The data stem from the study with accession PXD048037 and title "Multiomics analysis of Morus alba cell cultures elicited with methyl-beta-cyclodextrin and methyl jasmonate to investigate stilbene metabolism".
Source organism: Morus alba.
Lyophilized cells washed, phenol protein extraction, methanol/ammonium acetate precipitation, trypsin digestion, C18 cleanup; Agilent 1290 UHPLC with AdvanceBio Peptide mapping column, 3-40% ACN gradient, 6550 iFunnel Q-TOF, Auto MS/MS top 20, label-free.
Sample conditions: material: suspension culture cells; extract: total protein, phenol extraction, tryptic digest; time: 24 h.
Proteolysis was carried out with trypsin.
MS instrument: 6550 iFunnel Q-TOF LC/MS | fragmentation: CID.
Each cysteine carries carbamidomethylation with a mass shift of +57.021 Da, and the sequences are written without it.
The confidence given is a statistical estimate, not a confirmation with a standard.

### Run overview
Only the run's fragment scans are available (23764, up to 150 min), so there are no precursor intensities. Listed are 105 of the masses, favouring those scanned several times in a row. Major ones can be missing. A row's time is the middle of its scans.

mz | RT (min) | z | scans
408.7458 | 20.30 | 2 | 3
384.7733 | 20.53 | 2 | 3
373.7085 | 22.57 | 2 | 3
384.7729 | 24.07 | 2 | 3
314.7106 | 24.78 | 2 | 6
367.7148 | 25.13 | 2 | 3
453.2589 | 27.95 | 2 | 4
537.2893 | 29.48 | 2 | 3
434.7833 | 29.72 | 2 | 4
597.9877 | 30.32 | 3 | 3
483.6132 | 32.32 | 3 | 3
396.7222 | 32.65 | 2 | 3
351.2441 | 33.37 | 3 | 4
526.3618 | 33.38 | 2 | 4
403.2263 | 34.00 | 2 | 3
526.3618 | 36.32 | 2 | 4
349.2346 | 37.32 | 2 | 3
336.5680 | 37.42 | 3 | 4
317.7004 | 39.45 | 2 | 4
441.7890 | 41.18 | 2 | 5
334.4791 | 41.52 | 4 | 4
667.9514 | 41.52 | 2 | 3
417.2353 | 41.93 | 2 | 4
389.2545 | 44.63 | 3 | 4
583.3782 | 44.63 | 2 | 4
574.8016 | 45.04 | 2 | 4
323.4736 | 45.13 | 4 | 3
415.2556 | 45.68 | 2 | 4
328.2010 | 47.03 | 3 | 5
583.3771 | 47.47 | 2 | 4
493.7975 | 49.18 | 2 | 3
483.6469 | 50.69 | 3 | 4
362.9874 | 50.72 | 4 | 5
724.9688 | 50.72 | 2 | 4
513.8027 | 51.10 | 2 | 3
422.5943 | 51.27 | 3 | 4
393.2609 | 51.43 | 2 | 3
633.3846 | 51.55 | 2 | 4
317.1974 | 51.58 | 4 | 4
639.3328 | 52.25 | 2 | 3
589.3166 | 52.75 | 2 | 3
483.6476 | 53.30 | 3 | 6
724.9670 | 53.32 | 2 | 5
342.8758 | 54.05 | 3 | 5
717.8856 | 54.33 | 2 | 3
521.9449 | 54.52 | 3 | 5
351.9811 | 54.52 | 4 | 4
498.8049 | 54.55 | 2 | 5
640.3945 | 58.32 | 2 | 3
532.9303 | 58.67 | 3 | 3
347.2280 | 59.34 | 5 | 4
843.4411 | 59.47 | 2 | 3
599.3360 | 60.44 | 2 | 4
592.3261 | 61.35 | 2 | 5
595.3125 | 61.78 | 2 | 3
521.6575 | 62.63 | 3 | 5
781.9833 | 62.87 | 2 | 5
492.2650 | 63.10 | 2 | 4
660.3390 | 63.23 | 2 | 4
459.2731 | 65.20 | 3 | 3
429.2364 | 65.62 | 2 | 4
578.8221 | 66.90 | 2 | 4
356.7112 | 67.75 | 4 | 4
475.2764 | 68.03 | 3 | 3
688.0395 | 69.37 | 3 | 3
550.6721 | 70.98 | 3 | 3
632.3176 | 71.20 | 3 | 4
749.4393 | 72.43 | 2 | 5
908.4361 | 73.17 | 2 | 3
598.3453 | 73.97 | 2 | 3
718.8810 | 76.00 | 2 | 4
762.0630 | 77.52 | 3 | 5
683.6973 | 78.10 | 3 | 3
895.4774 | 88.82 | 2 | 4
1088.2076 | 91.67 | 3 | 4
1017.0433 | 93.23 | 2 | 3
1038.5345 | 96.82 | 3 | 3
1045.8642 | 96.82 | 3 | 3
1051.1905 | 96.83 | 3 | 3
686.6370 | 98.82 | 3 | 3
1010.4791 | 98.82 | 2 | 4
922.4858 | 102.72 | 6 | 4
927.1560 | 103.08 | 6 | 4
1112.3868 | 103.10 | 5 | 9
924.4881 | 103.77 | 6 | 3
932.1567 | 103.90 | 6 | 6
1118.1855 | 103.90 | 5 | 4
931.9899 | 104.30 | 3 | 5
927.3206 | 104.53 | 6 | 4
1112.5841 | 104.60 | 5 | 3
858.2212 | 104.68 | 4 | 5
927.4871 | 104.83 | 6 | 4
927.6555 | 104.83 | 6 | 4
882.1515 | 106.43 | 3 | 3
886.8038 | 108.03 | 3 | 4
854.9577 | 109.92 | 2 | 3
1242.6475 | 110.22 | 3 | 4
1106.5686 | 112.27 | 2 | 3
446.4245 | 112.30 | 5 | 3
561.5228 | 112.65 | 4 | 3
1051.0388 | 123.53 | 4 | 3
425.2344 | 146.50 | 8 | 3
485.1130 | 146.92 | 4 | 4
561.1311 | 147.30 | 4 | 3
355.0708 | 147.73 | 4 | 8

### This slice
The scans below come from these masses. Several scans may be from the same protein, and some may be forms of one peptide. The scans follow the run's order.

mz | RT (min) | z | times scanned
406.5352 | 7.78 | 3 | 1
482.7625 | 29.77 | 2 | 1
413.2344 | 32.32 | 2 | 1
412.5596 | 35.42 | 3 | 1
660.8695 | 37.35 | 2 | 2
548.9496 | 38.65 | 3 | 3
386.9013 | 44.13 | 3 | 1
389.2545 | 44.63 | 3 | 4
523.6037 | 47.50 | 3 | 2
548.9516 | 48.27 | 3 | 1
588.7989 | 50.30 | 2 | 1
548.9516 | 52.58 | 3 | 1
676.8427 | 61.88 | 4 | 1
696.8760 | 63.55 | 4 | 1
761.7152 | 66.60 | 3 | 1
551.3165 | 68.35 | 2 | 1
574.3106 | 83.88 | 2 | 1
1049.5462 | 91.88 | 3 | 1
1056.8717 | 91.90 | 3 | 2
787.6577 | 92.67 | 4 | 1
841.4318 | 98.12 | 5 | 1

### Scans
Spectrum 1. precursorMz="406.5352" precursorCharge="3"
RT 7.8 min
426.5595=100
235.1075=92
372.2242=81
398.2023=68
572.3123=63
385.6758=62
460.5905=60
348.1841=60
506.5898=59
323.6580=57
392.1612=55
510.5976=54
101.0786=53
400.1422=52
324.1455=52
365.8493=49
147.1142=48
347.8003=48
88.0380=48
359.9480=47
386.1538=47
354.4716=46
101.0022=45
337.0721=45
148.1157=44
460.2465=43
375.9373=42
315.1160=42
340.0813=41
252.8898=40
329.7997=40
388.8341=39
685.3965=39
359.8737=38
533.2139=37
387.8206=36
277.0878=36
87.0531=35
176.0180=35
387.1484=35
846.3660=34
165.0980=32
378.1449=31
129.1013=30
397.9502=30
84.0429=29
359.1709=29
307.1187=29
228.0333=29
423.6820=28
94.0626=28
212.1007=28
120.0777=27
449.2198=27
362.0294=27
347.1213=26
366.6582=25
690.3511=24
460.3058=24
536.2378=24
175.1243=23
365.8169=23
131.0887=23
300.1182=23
Likeliest peptide: HEHELAEPQK 0.95
Source protein: Biotin carboxylase (L484_008219, W9RVM8, Morus notabilis)
Ions assigned: 129.10 [y1-H2O], 147.11 [y1], 323.66 [b5^2+], 359.17 [b6^2+], 372.22 [y3], 386.15 [b3-H2O], 533.21 [b4], 536.24 [b9^2+], 572.31 [y5], 685.40 [y6], 846.37 [b7]

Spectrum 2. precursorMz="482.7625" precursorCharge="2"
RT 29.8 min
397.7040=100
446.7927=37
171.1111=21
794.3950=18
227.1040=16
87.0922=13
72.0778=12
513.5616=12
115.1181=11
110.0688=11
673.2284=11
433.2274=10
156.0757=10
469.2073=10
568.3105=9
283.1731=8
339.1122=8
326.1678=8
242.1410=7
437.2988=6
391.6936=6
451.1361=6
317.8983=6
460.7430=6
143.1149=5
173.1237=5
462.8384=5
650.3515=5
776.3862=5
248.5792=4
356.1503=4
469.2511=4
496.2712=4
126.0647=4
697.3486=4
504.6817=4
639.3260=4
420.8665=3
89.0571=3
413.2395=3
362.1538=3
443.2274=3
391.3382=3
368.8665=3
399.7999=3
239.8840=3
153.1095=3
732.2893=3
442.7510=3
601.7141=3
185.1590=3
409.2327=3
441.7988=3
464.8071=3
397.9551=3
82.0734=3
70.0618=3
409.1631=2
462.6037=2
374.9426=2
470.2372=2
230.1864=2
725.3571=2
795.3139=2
Likeliest peptide: VAPEVIAEH 0.99
Source protein: Fructose-bisphosphate aldolase (L484_013807, W9R450, Morus notabilis)
Ions assigned: 70.06 [imm. P], 72.08 [imm. V], 110.07 [imm. H], 143.11 [a2], 156.08 [y1], 171.11 [b2], 326.17 [int. PEV], 356.15 [y3], 397.70 [y7^2+], 413.24 [int. EVIA], 433.23 [y8^2+], 496.27 [b5], 568.31 [y5], 639.33 [int. PEVIAE], 697.35 [y6], 776.39 [y7-H2O], 794.40 [y7]

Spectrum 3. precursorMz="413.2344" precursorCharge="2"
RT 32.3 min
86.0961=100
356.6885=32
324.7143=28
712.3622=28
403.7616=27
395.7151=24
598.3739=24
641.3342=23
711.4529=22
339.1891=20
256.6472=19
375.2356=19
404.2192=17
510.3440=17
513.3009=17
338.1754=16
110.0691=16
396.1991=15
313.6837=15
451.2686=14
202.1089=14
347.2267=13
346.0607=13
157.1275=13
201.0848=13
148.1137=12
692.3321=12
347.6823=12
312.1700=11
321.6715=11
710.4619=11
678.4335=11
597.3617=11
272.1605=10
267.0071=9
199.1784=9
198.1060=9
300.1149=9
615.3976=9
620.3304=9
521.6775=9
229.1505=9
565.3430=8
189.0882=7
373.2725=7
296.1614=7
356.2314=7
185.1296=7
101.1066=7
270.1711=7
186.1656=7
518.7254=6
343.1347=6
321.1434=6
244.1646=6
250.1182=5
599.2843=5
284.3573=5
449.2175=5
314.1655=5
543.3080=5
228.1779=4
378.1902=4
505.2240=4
Likeliest peptide: IAEHTVR 0.85
Source protein: Fructose-bisphosphate aldolase (L484_013807, W9R450, Morus notabilis)
Ions assigned: 86.10 [imm. L/I], 110.07 [imm. H], 185.13 [b2], 256.65 [y4^2+], 296.16 [b3-H2O], 312.17 [y5-H2O^2+], 314.17 [b3], 347.68 [y6-H2O^2+], 356.69 [y6^2+], 375.24 [y3], 404.22 [precursor-H2O^2+], 641.33 [y5], 712.36 [y6]

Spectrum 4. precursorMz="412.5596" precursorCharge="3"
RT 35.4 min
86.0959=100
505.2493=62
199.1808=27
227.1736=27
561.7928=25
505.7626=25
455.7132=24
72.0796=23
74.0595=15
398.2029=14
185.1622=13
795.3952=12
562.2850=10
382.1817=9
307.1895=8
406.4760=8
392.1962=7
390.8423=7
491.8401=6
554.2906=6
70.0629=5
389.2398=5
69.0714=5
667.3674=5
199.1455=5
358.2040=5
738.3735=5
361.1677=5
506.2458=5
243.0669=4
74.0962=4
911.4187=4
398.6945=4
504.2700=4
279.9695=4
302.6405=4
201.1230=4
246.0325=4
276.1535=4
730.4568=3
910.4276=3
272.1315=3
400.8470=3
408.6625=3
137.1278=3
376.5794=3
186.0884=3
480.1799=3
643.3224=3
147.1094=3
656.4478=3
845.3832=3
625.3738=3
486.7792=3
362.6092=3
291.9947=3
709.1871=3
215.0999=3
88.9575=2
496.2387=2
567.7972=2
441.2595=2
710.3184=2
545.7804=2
Likeliest peptide: ILVDGPHDIEK 0.99
Source protein: Fructose-bisphosphate aldolase (L484_013807, W9R450, Morus notabilis)
Ions assigned: 70.06 [imm. P], 72.08 [imm. V], 74.06 [y1^2+], 86.10 [imm. L/I], 199.18 [a2], 215.10 [int. VD], 227.17 [b2], 276.15 [y2], 389.24 [y3], 398.20 [y7^2+], 455.71 [y8^2+], 496.24 [y9-H2O^2+], 504.27 [y4], 505.25 [y9^2+], 561.79 [y10^2+], 738.37 [y6], 795.40 [y7], 910.43 [y8]

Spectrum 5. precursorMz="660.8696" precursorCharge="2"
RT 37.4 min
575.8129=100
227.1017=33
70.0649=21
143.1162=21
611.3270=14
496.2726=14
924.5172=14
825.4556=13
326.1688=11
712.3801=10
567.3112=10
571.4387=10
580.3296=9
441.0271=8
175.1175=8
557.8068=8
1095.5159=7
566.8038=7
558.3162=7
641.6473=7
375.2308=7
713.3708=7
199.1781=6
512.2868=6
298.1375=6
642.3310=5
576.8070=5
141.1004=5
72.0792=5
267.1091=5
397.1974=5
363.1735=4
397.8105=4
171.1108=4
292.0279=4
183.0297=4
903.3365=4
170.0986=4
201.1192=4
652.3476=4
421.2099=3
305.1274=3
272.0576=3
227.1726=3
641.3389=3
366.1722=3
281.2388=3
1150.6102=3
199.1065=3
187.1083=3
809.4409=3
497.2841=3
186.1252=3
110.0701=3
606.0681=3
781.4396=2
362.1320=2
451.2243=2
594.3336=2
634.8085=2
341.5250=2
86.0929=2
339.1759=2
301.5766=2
Against scan 2, the neutral mass is about 356.21 Da heavier. Shared peaks include scan 2's b2 and b5. Moved by the same mass, divided by the ion's charge: scan 2's y1 to 512.29 (y4 here), y3 to 712.38 (y6 here), y5 to 924.52 (y8 here), y7 to 1150.61 (y10 here), y7^2+ to 575.81 (y10^2+ here).
Likeliest peptide: VAPEVIAEHTVR 0.99
Source protein: Fructose-bisphosphate aldolase (L484_013807, W9R450, Morus notabilis)
Ions assigned: 70.06 [imm. P], 72.08 [imm. V], 86.09 [imm. L/I], 110.07 [imm. H], 143.12 [a2], 171.11 [b2], 175.12 [y1], 199.11 [int. PE-CO], 227.10 [int. PE], 267.11 [int. EH], 298.14 [int. APE], 326.17 [int. PEV], 375.23 [y3], 397.20 [b4], 451.22 [int. IAEH], 496.27 [b5], 512.29 [y4], 566.80 [y10-H2O^2+], 575.81 [y10^2+], 611.33 [y11^2+], 641.34 [y5], 652.35 [precursor-NH3^2+], 712.38 [y6], 781.44 [a8], 809.44 [b8], 825.46 [y7], 924.52 [y8], 1150.61 [y10]

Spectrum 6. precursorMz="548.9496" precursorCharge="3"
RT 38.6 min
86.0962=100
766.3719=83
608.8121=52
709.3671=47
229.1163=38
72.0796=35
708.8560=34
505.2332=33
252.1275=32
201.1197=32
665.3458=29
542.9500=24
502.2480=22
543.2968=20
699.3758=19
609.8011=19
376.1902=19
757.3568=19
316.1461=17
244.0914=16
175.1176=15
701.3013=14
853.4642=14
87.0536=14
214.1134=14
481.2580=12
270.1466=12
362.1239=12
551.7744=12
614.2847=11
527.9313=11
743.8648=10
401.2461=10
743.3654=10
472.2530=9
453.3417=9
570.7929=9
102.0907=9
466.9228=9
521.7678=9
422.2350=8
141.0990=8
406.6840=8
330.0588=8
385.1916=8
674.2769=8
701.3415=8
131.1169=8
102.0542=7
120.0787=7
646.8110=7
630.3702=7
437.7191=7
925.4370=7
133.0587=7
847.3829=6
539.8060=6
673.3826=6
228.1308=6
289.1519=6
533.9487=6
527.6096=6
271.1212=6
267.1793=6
Likeliest peptide: not identified

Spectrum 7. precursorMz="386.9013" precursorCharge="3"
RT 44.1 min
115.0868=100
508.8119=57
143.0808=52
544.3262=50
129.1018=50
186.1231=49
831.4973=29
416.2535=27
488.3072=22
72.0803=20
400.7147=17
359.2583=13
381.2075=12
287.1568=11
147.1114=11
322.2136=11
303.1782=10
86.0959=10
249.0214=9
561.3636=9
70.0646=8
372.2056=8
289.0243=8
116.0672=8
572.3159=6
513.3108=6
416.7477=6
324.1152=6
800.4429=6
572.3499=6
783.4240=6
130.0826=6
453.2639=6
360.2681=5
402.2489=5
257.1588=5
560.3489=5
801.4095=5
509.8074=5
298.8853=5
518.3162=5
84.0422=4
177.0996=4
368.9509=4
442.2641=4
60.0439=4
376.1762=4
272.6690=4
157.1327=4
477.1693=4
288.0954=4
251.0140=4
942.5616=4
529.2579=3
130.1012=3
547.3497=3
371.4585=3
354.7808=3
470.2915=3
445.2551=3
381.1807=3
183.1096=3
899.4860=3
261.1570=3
Likeliest peptide: AAGKPFVEVLK 0.99
Source protein: Fructose-bisphosphate aldolase (L484_013807, W9R450, Morus notabilis)
Ions assigned: 70.06 [imm. P], 72.08 [imm. V], 86.10 [imm. L/I], 115.09 [a2], 129.10 [y1-H2O], 143.08 [b2], 147.11 [y1], 186.12 [int. GK], 257.16 [int. AGK], 359.26 [y3], 400.71 [b8^2+], 416.25 [y7^2+], 470.29 [y4-H2O], 488.31 [y4], 508.81 [y9^2+], 544.33 [y10^2+], 572.32 [b6], 800.44 [b8], 831.50 [y7], 899.49 [b9], 942.56 [y8-NH3]

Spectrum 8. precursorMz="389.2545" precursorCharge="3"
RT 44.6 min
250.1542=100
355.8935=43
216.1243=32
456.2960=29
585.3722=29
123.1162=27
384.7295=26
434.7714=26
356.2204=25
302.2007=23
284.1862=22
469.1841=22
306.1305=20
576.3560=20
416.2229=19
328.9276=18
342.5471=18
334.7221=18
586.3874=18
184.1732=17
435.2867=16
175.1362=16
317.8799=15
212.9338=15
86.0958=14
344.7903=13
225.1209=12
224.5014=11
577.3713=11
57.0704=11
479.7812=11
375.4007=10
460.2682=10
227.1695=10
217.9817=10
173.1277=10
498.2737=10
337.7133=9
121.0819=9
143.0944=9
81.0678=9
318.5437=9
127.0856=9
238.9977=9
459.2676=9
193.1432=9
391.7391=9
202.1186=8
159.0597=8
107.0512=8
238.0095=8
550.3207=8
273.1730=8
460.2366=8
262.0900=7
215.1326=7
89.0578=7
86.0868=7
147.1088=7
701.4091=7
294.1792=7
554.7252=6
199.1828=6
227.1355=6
Likeliest peptide: no peptide assigned

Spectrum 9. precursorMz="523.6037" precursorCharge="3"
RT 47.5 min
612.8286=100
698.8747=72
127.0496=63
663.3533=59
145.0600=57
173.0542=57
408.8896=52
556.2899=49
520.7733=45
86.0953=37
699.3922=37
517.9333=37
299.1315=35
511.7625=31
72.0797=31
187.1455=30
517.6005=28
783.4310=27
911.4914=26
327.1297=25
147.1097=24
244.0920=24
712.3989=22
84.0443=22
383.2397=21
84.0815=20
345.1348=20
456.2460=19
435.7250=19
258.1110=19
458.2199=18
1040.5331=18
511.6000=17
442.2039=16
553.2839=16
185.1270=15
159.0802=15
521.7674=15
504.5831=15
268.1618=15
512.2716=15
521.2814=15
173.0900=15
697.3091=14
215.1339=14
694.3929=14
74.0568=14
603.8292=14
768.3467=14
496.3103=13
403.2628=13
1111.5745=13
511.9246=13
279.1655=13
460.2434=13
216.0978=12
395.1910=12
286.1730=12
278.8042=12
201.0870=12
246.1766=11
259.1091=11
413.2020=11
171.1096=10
Likeliest peptide: GDATLAEGAAESLHVK 0.99
Source protein: Fructose-bisphosphate aldolase (L484_013807, W9R450, Morus notabilis)
Ions assigned: 72.08 [imm. V], 84.04 [imm. E-H2O], 84.08 [imm. K-NH3], 86.10 [imm. L/I], 145.06 [a2], 173.05 [b2], 173.09 [int. AT], 185.13 [int. LA], 201.09 [int. AE], 216.10 [a3], 244.09 [b3], 246.18 [y2], 286.17 [int. ATL], 327.13 [b4-H2O], 345.13 [b4], 383.24 [y3], 456.25 [y9^2+], 458.22 [b5], 511.76 [y10-H2O^2+], 517.60 [precursor-H2O^3+], 517.93 [precursor-NH3^3+], 520.77 [y10^2+], 556.29 [y11^2+], 603.83 [y12-H2O^2+], 612.83 [y12^2+], 663.35 [y13^2+], 694.39 [y6-H2O], 697.31 [b8-H2O], 698.87 [y14^2+], 712.40 [y6], 768.35 [b9-H2O], 783.43 [y7], 911.49 [y9], 1040.53 [y10], 1111.57 [y11]

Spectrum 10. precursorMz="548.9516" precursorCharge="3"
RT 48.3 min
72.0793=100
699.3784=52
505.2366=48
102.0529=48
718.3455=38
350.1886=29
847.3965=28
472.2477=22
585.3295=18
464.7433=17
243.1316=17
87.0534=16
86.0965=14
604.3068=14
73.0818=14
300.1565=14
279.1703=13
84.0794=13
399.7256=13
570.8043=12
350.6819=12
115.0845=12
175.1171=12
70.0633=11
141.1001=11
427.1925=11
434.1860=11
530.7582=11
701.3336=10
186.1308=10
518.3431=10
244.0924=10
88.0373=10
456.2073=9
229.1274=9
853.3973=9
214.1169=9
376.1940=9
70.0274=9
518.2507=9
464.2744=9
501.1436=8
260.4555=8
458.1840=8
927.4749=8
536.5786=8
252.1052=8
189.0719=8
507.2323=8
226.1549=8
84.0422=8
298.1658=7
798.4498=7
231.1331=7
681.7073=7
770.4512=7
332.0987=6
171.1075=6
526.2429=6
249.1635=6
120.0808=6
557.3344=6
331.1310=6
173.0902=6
Likeliest peptide: (fo)-RLSSINVENVESNR 0.40; else RLS(fo)SINVENVESNR 0.20; else RLSS(fo)INVENVESNR 0.20
These differ only in where the modification sits.
Source protein: Fructose-bisphosphate aldolase (L484_013807, W9R450, Morus notabilis)
Ions assigned under the best match: 72.08 [imm. V], 73.08 [imm. V isotope], 86.10 [imm. L/I], 175.12 [y1], 214.12 [int. NV], 244.09 [int. EN], 350.19 [b6^2+], 376.19 [y3], 399.73 [b7^2+], 472.25 [b4], 505.24 [y4], 530.76 [y9^2+], 570.80 [b10^2+], 585.33 [b5], 604.31 [y5], 699.38 [b6], 701.33 [y6-NH3], 718.35 [y6], 770.45 [a7], 798.45 [b7], 847.40 [y7], 927.47 [b8]

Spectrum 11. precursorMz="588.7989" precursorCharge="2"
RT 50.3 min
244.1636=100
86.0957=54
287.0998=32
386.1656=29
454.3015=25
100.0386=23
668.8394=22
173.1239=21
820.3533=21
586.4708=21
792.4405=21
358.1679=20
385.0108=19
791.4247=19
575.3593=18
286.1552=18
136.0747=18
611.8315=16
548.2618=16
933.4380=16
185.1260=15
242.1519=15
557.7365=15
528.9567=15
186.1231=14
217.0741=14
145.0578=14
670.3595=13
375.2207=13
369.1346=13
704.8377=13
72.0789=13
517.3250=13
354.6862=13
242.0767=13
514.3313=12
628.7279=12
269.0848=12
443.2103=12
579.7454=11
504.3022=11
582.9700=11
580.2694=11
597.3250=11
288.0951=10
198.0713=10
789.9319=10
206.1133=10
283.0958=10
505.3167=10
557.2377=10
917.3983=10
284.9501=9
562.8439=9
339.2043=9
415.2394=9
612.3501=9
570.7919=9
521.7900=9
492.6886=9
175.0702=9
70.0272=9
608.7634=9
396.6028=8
Likeliest peptide: N(deam)GNVDTAFIPK 0.85; else NGN(deam)VDTAFIPK 0.10
These differ only in where the modification sits.
Source protein: Biotin carboxylase (L484_008219, W9RVM8, Morus notabilis)
Ions assigned under the best match: 72.08 [imm. V], 86.10 [imm. L/I], 244.16 [y2], 269.08 [b3-H2O], 287.10 [b3], 369.13 [b4-NH3], 386.17 [b4], 575.36 [y5], 791.42 [y7], 820.35 [b8], 933.44 [b9]

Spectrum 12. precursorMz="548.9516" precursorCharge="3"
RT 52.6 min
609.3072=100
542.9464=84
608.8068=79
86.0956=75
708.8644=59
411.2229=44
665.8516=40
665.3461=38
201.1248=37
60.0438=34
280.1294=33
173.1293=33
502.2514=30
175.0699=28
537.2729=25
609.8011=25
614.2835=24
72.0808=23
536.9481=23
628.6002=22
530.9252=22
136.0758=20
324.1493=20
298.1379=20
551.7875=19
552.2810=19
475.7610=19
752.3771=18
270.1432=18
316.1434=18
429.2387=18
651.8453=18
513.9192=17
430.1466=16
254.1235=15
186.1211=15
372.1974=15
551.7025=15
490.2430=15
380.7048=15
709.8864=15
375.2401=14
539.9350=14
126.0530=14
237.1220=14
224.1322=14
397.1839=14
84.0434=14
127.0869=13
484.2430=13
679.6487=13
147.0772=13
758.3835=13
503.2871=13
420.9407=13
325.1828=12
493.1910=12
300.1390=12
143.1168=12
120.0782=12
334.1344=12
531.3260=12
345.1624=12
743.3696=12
Likeliest peptide: (fo)-LSSINVENVESNRR 0.85
Source protein: Fructose-bisphosphate aldolase (L484_013807, W9R450, Morus notabilis)
Ions assigned: 60.04 [imm. S], 72.08 [imm. V], 84.04 [imm. E-H2O], 86.10 [imm. L/I], 201.12 [a2], 298.14 [b3-H2O], 372.20 [y6-NH3^2+], 380.70 [y6^2+], 411.22 [b4-H2O], 429.24 [b4], 502.25 [y8^2+], 542.95 [precursor-H2O^3+], 551.79 [y9^2+], 608.81 [y10^2+], 609.31 [y10^2+ isotope], 665.35 [y11^2+], 665.85 [y11^2+ isotope], 708.86 [y12^2+], 743.37 [y6-NH3], 752.38 [y13^2+]

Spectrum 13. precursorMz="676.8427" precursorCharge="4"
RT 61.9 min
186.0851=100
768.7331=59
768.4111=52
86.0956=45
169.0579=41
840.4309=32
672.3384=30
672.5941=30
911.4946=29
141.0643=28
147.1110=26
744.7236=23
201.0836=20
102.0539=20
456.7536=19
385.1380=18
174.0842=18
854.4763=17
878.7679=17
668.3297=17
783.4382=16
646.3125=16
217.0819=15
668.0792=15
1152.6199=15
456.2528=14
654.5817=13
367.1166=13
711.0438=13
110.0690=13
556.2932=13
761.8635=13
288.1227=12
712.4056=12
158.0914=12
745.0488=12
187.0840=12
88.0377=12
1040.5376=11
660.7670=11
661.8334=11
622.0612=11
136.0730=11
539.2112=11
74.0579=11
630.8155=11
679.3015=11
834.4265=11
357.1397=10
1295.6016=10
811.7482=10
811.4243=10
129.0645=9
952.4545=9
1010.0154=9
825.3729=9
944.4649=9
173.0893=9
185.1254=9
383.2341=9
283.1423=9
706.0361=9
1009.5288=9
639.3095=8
Compared with scan 9, the neutral mass is about 1135.55 Da heavier. Recurring here: scan 9's y3, y6, y7, y9, y9^2+, y10 and y11^2+.
Likeliest peptide: ANSEATLGTYKGDATLAEGAAESLHVK 0.99
Source protein: Fructose-bisphosphate aldolase (L484_013807, W9R450, Morus notabilis)
Ions assigned: 86.10 [imm. L/I], 102.05 [imm. E], 110.07 [imm. H], 136.07 [imm. Y], 147.11 [y1], 158.09 [a2], 169.06 [b2-NH3], 186.09 [b2], 217.08 [int. SE], 288.12 [int. SEA], 383.23 [y3], 385.14 [b4-NH3], 456.25 [y9^2+], 556.29 [y11^2+], 672.34 [precursor-H2O^4+], 672.59 [precursor-NH3^4+], 711.04 [y21^3+], 712.41 [y6], 744.72 [y22^3+], 768.41 [y23^3+], 783.44 [y7], 811.42 [y24^3+], 840.43 [y25^3+], 854.48 [y8], 911.49 [y9], 952.45 [b20-H2O^2+], 1009.53 [y20^2+], 1040.54 [y10]

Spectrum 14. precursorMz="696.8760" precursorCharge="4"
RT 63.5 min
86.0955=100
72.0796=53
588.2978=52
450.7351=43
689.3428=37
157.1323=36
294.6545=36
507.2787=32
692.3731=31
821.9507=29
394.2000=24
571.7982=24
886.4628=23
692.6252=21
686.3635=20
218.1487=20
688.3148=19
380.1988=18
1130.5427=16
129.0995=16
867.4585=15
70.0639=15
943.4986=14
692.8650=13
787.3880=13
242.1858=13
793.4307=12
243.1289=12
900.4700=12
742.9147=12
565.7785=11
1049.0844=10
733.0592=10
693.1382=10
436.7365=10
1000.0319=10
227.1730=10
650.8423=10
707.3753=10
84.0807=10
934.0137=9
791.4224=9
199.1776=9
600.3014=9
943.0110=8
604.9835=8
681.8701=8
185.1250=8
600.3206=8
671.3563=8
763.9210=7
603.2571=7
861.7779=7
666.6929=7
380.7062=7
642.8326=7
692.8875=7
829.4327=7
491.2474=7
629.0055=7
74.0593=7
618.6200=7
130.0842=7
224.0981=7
Likeliest peptide: ALNDHHVLLEGTLLKPNMVTPGSEAK 0.99
Source protein: Fructose-bisphosphate aldolase (L484_013807, W9R450, Morus notabilis)
Ions assigned: 70.06 [imm. P], 72.08 [imm. V], 74.06 [y1^2+], 84.08 [imm. K-NH3], 86.10 [imm. L/I], 130.08 [y1-NH3], 157.13 [a2], 185.13 [b2], 218.15 [y2], 227.17 [int. LL], 242.19 [int. LK], 294.65 [y6^2+], 394.20 [b7^2+], 450.74 [b8^2+], 491.25 [y5], 507.28 [b9^2+], 565.78 [y11^2+], 571.80 [b10^2+], 588.30 [y6], 600.32 [b11^2+], 629.01 [y18^3+], 650.84 [b12^2+], 666.69 [y19^3+], 686.36 [y13^2+], 688.31 [b6], 689.34 [y7], 692.37 [precursor-H2O^4+], 692.63 [precursor-NH3^4+], 707.38 [b13^2+], 733.06 [b20^3+], 742.91 [y14^2+], 763.92 [b14^2+], 787.39 [b7], 793.43 [y15^2+], 821.95 [y16^2+], 829.43 [y23^3+], 867.46 [y24^3+], 886.46 [y17^2+], 900.47 [b8], 934.01 [y18-H2O^2+], 943.01 [y18^2+], 1049.08 [y20^2+], 1130.54 [y11]

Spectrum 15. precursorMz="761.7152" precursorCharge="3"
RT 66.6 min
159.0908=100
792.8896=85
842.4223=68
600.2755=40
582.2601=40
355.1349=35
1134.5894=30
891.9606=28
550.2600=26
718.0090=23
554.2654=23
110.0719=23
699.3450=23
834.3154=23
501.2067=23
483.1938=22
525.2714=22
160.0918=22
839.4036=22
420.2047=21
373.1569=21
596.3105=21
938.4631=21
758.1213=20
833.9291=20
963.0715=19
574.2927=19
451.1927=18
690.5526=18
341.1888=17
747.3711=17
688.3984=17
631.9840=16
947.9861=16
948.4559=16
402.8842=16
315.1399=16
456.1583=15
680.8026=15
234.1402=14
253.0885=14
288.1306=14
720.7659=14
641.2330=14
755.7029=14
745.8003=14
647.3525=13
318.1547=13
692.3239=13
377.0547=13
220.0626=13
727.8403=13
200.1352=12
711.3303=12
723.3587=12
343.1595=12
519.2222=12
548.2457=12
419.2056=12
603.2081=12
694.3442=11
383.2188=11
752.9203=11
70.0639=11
Likeliest peptide: EGWQVVPTHDPVVQDAANHAL 0.99
Source protein: Cysteine proteinase inhibitor (L484_024003, W9RNY7, Morus notabilis)
Ions assigned: 70.06 [imm. P], 110.07 [imm. H], 159.09 [imm. W], 343.16 [int. VQD], 355.13 [b3-H2O], 373.16 [b3], 420.20 [y8^2+], 451.19 [int. PTHD], 483.19 [b4-H2O], 501.21 [b4], 525.27 [y5], 548.25 [int. PTHDP], 582.26 [b5-H2O], 596.31 [y6], 600.28 [b5], 699.35 [b6], 711.33 [y7], 755.70 [precursor-H2O^3+], 792.89 [y15^2+], 839.40 [y8], 842.42 [y16^2+], 891.96 [y17^2+], 938.46 [y9], 1134.59 [y11]

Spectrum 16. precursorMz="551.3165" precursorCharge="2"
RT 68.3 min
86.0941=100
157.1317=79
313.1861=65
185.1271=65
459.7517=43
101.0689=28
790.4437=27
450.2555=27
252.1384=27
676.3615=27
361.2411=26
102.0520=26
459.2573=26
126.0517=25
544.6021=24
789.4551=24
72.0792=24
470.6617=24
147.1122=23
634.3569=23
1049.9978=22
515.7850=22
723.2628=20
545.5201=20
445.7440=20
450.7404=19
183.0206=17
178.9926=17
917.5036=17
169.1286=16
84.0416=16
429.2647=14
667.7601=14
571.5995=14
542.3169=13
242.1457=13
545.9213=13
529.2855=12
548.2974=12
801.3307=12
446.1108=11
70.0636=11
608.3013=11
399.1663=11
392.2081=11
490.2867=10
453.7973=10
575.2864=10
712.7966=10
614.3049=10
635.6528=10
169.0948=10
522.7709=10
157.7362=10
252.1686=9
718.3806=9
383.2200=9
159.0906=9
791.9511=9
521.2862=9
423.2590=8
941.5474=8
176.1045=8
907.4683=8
Likeliest peptide: ALQLWETLK 0.90
Source protein: Membrane steroid-binding protein 2 (L484_015771, W9RWR8, Morus notabilis)
Ions assigned: 86.09 [imm. L/I], 101.07 [imm. Q], 147.11 [y1], 157.13 [a2], 159.09 [imm. W], 185.13 [b2], 313.19 [b3], 361.24 [y3], 450.26 [y7-H2O^2+], 450.74 [y7-NH3^2+], 459.26 [y7^2+], 490.29 [y4], 542.32 [precursor-H2O^2+], 676.36 [y5], 789.46 [y6], 917.50 [y7]

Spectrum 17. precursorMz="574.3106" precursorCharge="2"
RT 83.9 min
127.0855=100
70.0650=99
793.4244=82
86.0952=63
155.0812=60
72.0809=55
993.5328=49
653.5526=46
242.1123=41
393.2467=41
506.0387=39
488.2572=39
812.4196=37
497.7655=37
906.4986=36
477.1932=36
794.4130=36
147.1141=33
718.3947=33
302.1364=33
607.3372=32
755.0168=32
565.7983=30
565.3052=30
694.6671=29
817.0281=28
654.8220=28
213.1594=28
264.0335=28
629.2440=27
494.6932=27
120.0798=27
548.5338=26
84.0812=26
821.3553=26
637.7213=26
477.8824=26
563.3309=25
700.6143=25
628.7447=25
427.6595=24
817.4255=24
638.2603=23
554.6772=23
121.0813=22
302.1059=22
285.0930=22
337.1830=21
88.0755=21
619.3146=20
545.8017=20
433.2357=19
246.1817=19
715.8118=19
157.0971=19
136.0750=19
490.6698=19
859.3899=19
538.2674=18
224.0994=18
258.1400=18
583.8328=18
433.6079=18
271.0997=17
Likeliest peptide: GPSIWDVFVK 0.99
Source protein: Beta-glucosidase 44 (L484_017397, W9R530, Morus notabilis)
Ions assigned: 70.07 [imm. P], 72.08 [imm. V], 84.08 [imm. K-NH3], 86.10 [imm. L/I], 120.08 [imm. F], 127.09 [a2], 147.11 [y1], 155.08 [b2], 224.10 [b3-H2O], 242.11 [b3], 246.18 [y2], 337.18 [b4-H2O], 393.25 [y3], 545.80 [y9^2+], 565.31 [precursor-H2O^2+], 565.80 [precursor-NH3^2+], 607.34 [y5], 793.42 [y6], 906.50 [y7], 993.53 [y8]

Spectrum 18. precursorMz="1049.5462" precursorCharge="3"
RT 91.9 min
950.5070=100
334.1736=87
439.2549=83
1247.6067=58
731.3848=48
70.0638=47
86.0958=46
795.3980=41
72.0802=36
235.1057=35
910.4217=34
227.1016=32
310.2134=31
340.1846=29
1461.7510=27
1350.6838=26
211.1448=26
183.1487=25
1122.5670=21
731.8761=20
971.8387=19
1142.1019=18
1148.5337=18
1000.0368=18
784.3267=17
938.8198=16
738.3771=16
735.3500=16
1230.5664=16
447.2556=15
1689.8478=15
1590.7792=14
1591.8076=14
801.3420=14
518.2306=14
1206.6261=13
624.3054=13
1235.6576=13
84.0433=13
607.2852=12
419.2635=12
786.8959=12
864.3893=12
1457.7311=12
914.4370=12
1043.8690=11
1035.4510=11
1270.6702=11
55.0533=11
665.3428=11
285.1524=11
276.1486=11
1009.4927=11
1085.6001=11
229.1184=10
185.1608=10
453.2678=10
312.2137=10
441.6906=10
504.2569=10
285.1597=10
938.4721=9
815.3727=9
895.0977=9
Relative to scan 4, the neutral mass is about 1910.96 Da heavier. The peaks in common include scan 4's y2, y4, y6, y7 and y8.
Likeliest peptide: YAVICQENGLVPIVEPEILVDGPHDIEK 0.99
Source protein: Fructose-bisphosphate aldolase (L484_013807, W9R450, Morus notabilis)
Ions assigned: 70.06 [imm. P], 72.08 [imm. V], 84.04 [imm. E-H2O], 86.10 [imm. L/I], 183.15 [int. PI-CO], 211.14 [int. PI], 227.10 [int. EP], 229.12 [int. VE], 235.11 [b2], 276.15 [y2], 285.15 [int. NGL], 310.21 [int. LVP], 334.17 [b3], 340.18 [int. PEI], 419.26 [a4], 439.25 [int. PIVE], 447.26 [b4], 453.27 [int. PEIL], 504.26 [y4], 607.29 [b5], 624.31 [y5-NH3], 665.34 [int. PIVEPE], 731.38 [y13^2+], 735.35 [b6], 738.38 [y6], 786.90 [y14-H2O^2+], 795.40 [y7], 864.39 [b7], 910.42 [y8], 950.51 [y17^2+], 1000.04 [y18^2+], 1009.49 [y9], 1035.45 [b9], 1043.87 [precursor-NH3^3+], 1122.57 [y10], 1142.10 [y21^2+], 1148.53 [b10], 1206.63 [y22^2+], 1230.57 [b11-NH3], 1235.66 [y11], 1247.61 [b11], 1270.67 [y23^2+], 1350.68 [y24^2+], 1457.73 [b13], 1461.75 [y13], 1590.78 [y14], 1689.85 [y15]

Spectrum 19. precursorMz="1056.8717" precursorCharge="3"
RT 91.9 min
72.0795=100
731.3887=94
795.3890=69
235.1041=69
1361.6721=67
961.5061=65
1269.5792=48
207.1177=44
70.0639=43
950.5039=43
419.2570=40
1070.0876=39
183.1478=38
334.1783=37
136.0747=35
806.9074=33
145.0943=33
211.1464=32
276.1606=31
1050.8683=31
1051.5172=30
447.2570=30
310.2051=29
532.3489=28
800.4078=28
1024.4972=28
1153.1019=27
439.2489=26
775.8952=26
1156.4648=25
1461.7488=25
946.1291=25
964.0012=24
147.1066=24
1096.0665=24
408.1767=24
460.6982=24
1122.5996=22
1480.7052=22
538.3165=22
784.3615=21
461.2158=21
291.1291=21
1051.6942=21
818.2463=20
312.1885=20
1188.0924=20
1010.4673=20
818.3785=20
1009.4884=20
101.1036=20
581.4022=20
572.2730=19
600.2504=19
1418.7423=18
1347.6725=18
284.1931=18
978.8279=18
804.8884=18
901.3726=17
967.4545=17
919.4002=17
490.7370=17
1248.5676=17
Likeliest peptide: YAVICQENGLVPIVEPEILVDGPHDIEK and a sodium ion in place of a proton (+21.982 Da), position not fixed by the fragments 0.40
Source protein: Fructose-bisphosphate aldolase (L484_013807, W9R450, Morus notabilis), if the peptide is right
Ions assigned: 70.06 [imm. P], 72.08 [imm. V], 136.07 [imm. Y], 235.10 [b2], 276.16 [y2], 334.18 [b3], 447.26 [b4], 731.39 [y13^2+], 795.39 [y7], 806.91 [y14^2+], 961.51 [y17^2+], 978.83 [y26^3+], 1009.49 [y9], 1050.87 [precursor-H2O^3+], 1096.07 [y20^2+], 1122.60 [y10], 1153.10 [y21^2+], 1347.67 [y12-NH3], 1361.67 [y24^2+], 1461.75 [y13]

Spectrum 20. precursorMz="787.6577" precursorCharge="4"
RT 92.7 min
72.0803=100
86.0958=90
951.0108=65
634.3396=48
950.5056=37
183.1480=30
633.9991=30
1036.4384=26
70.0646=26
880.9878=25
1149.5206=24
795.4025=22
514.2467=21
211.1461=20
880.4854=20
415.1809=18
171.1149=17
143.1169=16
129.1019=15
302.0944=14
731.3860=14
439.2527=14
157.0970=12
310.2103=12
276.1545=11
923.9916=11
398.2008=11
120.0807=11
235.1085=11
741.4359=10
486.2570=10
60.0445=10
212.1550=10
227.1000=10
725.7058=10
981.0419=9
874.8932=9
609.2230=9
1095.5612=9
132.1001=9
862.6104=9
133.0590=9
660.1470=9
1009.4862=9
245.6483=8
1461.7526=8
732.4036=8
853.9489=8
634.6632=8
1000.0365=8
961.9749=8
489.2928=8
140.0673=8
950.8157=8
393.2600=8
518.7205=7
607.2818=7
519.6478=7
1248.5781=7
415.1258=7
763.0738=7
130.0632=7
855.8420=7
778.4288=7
Against scan 18, this peptide measures about 0.98 Da heavier. Shared peaks include scan 18's b5, y2, y7, y9, y13, y13^2+, y17^2+ and y18^2+. Moved by the same mass: that scan's b9 to 1036.44, b10 to 1149.52, b11 to 1248.58.
Likeliest peptide: YAVICQEN(deam)GLVPIVEPEILVDGPHDIEK 0.65; else YAVICQ(deam)ENGLVPIVEPEILVDGPHDIEK 0.20
These differ only in where the modification sits.
Source protein: Fructose-bisphosphate aldolase (L484_013807, W9R450, Morus notabilis)
Ions assigned under the best match: 70.06 [imm. P], 72.08 [imm. V], 86.10 [imm. L/I], 129.10 [y1-H2O], 227.10 [int. EP], 235.11 [b2], 276.15 [y2], 302.09 [int. EN(deam)G], 310.21 [int. LVP], 398.20 [y7^2+], 415.18 [int. EN(deam)GL], 439.25 [int. PIVE], 486.26 [y4-H2O], 607.28 [b5], 634.00 [y17^3+], 634.34 [y17^3+ isotope], 731.39 [y13^2+], 795.40 [y7], 950.51 [y17^2+], 951.01 [y17^2+ isotope], 1000.04 [y18^2+], 1009.49 [y9], 1036.44 [b9], 1149.52 [b10], 1248.58 [b11], 1461.75 [y13]

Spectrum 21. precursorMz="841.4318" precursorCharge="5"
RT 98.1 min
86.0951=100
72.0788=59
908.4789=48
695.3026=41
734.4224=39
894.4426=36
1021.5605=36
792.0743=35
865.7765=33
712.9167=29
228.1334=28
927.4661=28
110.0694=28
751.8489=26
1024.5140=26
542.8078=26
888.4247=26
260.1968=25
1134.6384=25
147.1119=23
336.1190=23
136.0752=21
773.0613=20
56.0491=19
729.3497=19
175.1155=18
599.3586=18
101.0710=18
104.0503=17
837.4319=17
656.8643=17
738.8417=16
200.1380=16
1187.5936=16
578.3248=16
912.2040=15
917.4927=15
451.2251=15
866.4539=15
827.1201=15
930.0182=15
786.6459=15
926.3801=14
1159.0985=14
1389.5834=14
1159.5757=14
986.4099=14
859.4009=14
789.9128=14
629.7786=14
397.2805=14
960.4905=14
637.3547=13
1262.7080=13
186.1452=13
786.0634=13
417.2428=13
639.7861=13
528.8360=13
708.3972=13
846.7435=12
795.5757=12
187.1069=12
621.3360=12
Likeliest peptide: no confident match
Part of the spectrum fits: MIHNGIEYGDMQLIAEAYDVLK (3+, m/z 841.75): 147.11 [y1], 260.20 [y2], 637.35 [y5], 708.40 [y6], 837.43 [y7], 1021.56 [y9], 1134.64 [y10], 1389.58 [b12]

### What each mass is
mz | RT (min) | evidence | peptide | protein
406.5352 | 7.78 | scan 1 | HEHELAEPQK | Biotin carboxylase (W9RVM8)
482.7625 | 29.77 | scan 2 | VAPEVIAEH | Fructose-bisphosphate aldolase (W9R450)
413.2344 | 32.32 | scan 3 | IAEHTVR | Fructose-bisphosphate aldolase (W9R450)
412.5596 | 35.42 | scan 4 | ILVDGPHDIEK | Fructose-bisphosphate aldolase (W9R450)
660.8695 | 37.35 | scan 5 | VAPEVIAEHTVR | Fructose-bisphosphate aldolase (W9R450)
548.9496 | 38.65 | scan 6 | no label | -
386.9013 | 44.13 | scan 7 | AAGKPFVEVLK | Fructose-bisphosphate aldolase (W9R450)
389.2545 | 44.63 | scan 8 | no label | -
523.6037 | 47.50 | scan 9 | GDATLAEGAAESLHVK | Fructose-bisphosphate aldolase (W9R450)
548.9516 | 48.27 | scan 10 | (fo)-RLSSINVENVESNR (site uncertain) | Fructose-bisphosphate aldolase (W9R450)
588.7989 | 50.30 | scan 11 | N(deam)GNVDTAFIPK (site uncertain) | Biotin carboxylase (W9RVM8)
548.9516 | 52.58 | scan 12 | (fo)-LSSINVENVESNRR | Fructose-bisphosphate aldolase (W9R450)
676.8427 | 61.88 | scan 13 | ANSEATLGTYKGDATLAEGAAESLHVK | Fructose-bisphosphate aldolase (W9R450)
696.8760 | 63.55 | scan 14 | ALNDHHVLLEGTLLKPNMVTPGSEAK | Fructose-bisphosphate aldolase (W9R450)
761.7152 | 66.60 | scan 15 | EGWQVVPTHDPVVQDAANHAL | Cysteine proteinase inhibitor (W9RNY7)
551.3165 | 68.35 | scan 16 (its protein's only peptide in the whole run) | ALQLWETLK | Membrane steroid-binding protein 2 (W9RWR8) (rests on one peptide)
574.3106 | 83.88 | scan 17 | GPSIWDVFVK | Beta-glucosidase 44 (W9R530)
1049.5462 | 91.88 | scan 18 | YAVICQENGLVPIVEPEILVDGPHDIEK | Fructose-bisphosphate aldolase (W9R450)
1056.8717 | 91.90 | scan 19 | YAVICQENGLVPIVEPEILVDGPHDIEK plus a sodium ion in place of a proton (+21.982 Da), site not determined (only a guess) | Fructose-bisphosphate aldolase (W9R450), if the peptide is right
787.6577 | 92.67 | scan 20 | YAVICQEN(deam)GLVPIVEPEILVDGPHDIEK (site uncertain) | Fructose-bisphosphate aldolase (W9R450)
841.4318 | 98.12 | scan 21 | no label | -

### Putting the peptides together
- Scans 1 and 11: 2 peptides of Biotin carboxylase (L484_008219, W9RVM8, Morus notabilis). These scans cover residues 499-519 of its 534 residues.
- Scans 2, 3, 4, 5, 7, 9, 10, 12, 13, 14, 18 and 20: 11 peptides of Fructose-bisphosphate aldolase (L484_013807, W9R450, Morus notabilis). These scans cover residues 39-53, 84-94, 169-196, 211-236, 238-249 and 328-354 of its 358 residues. Scan 19 may belong here too.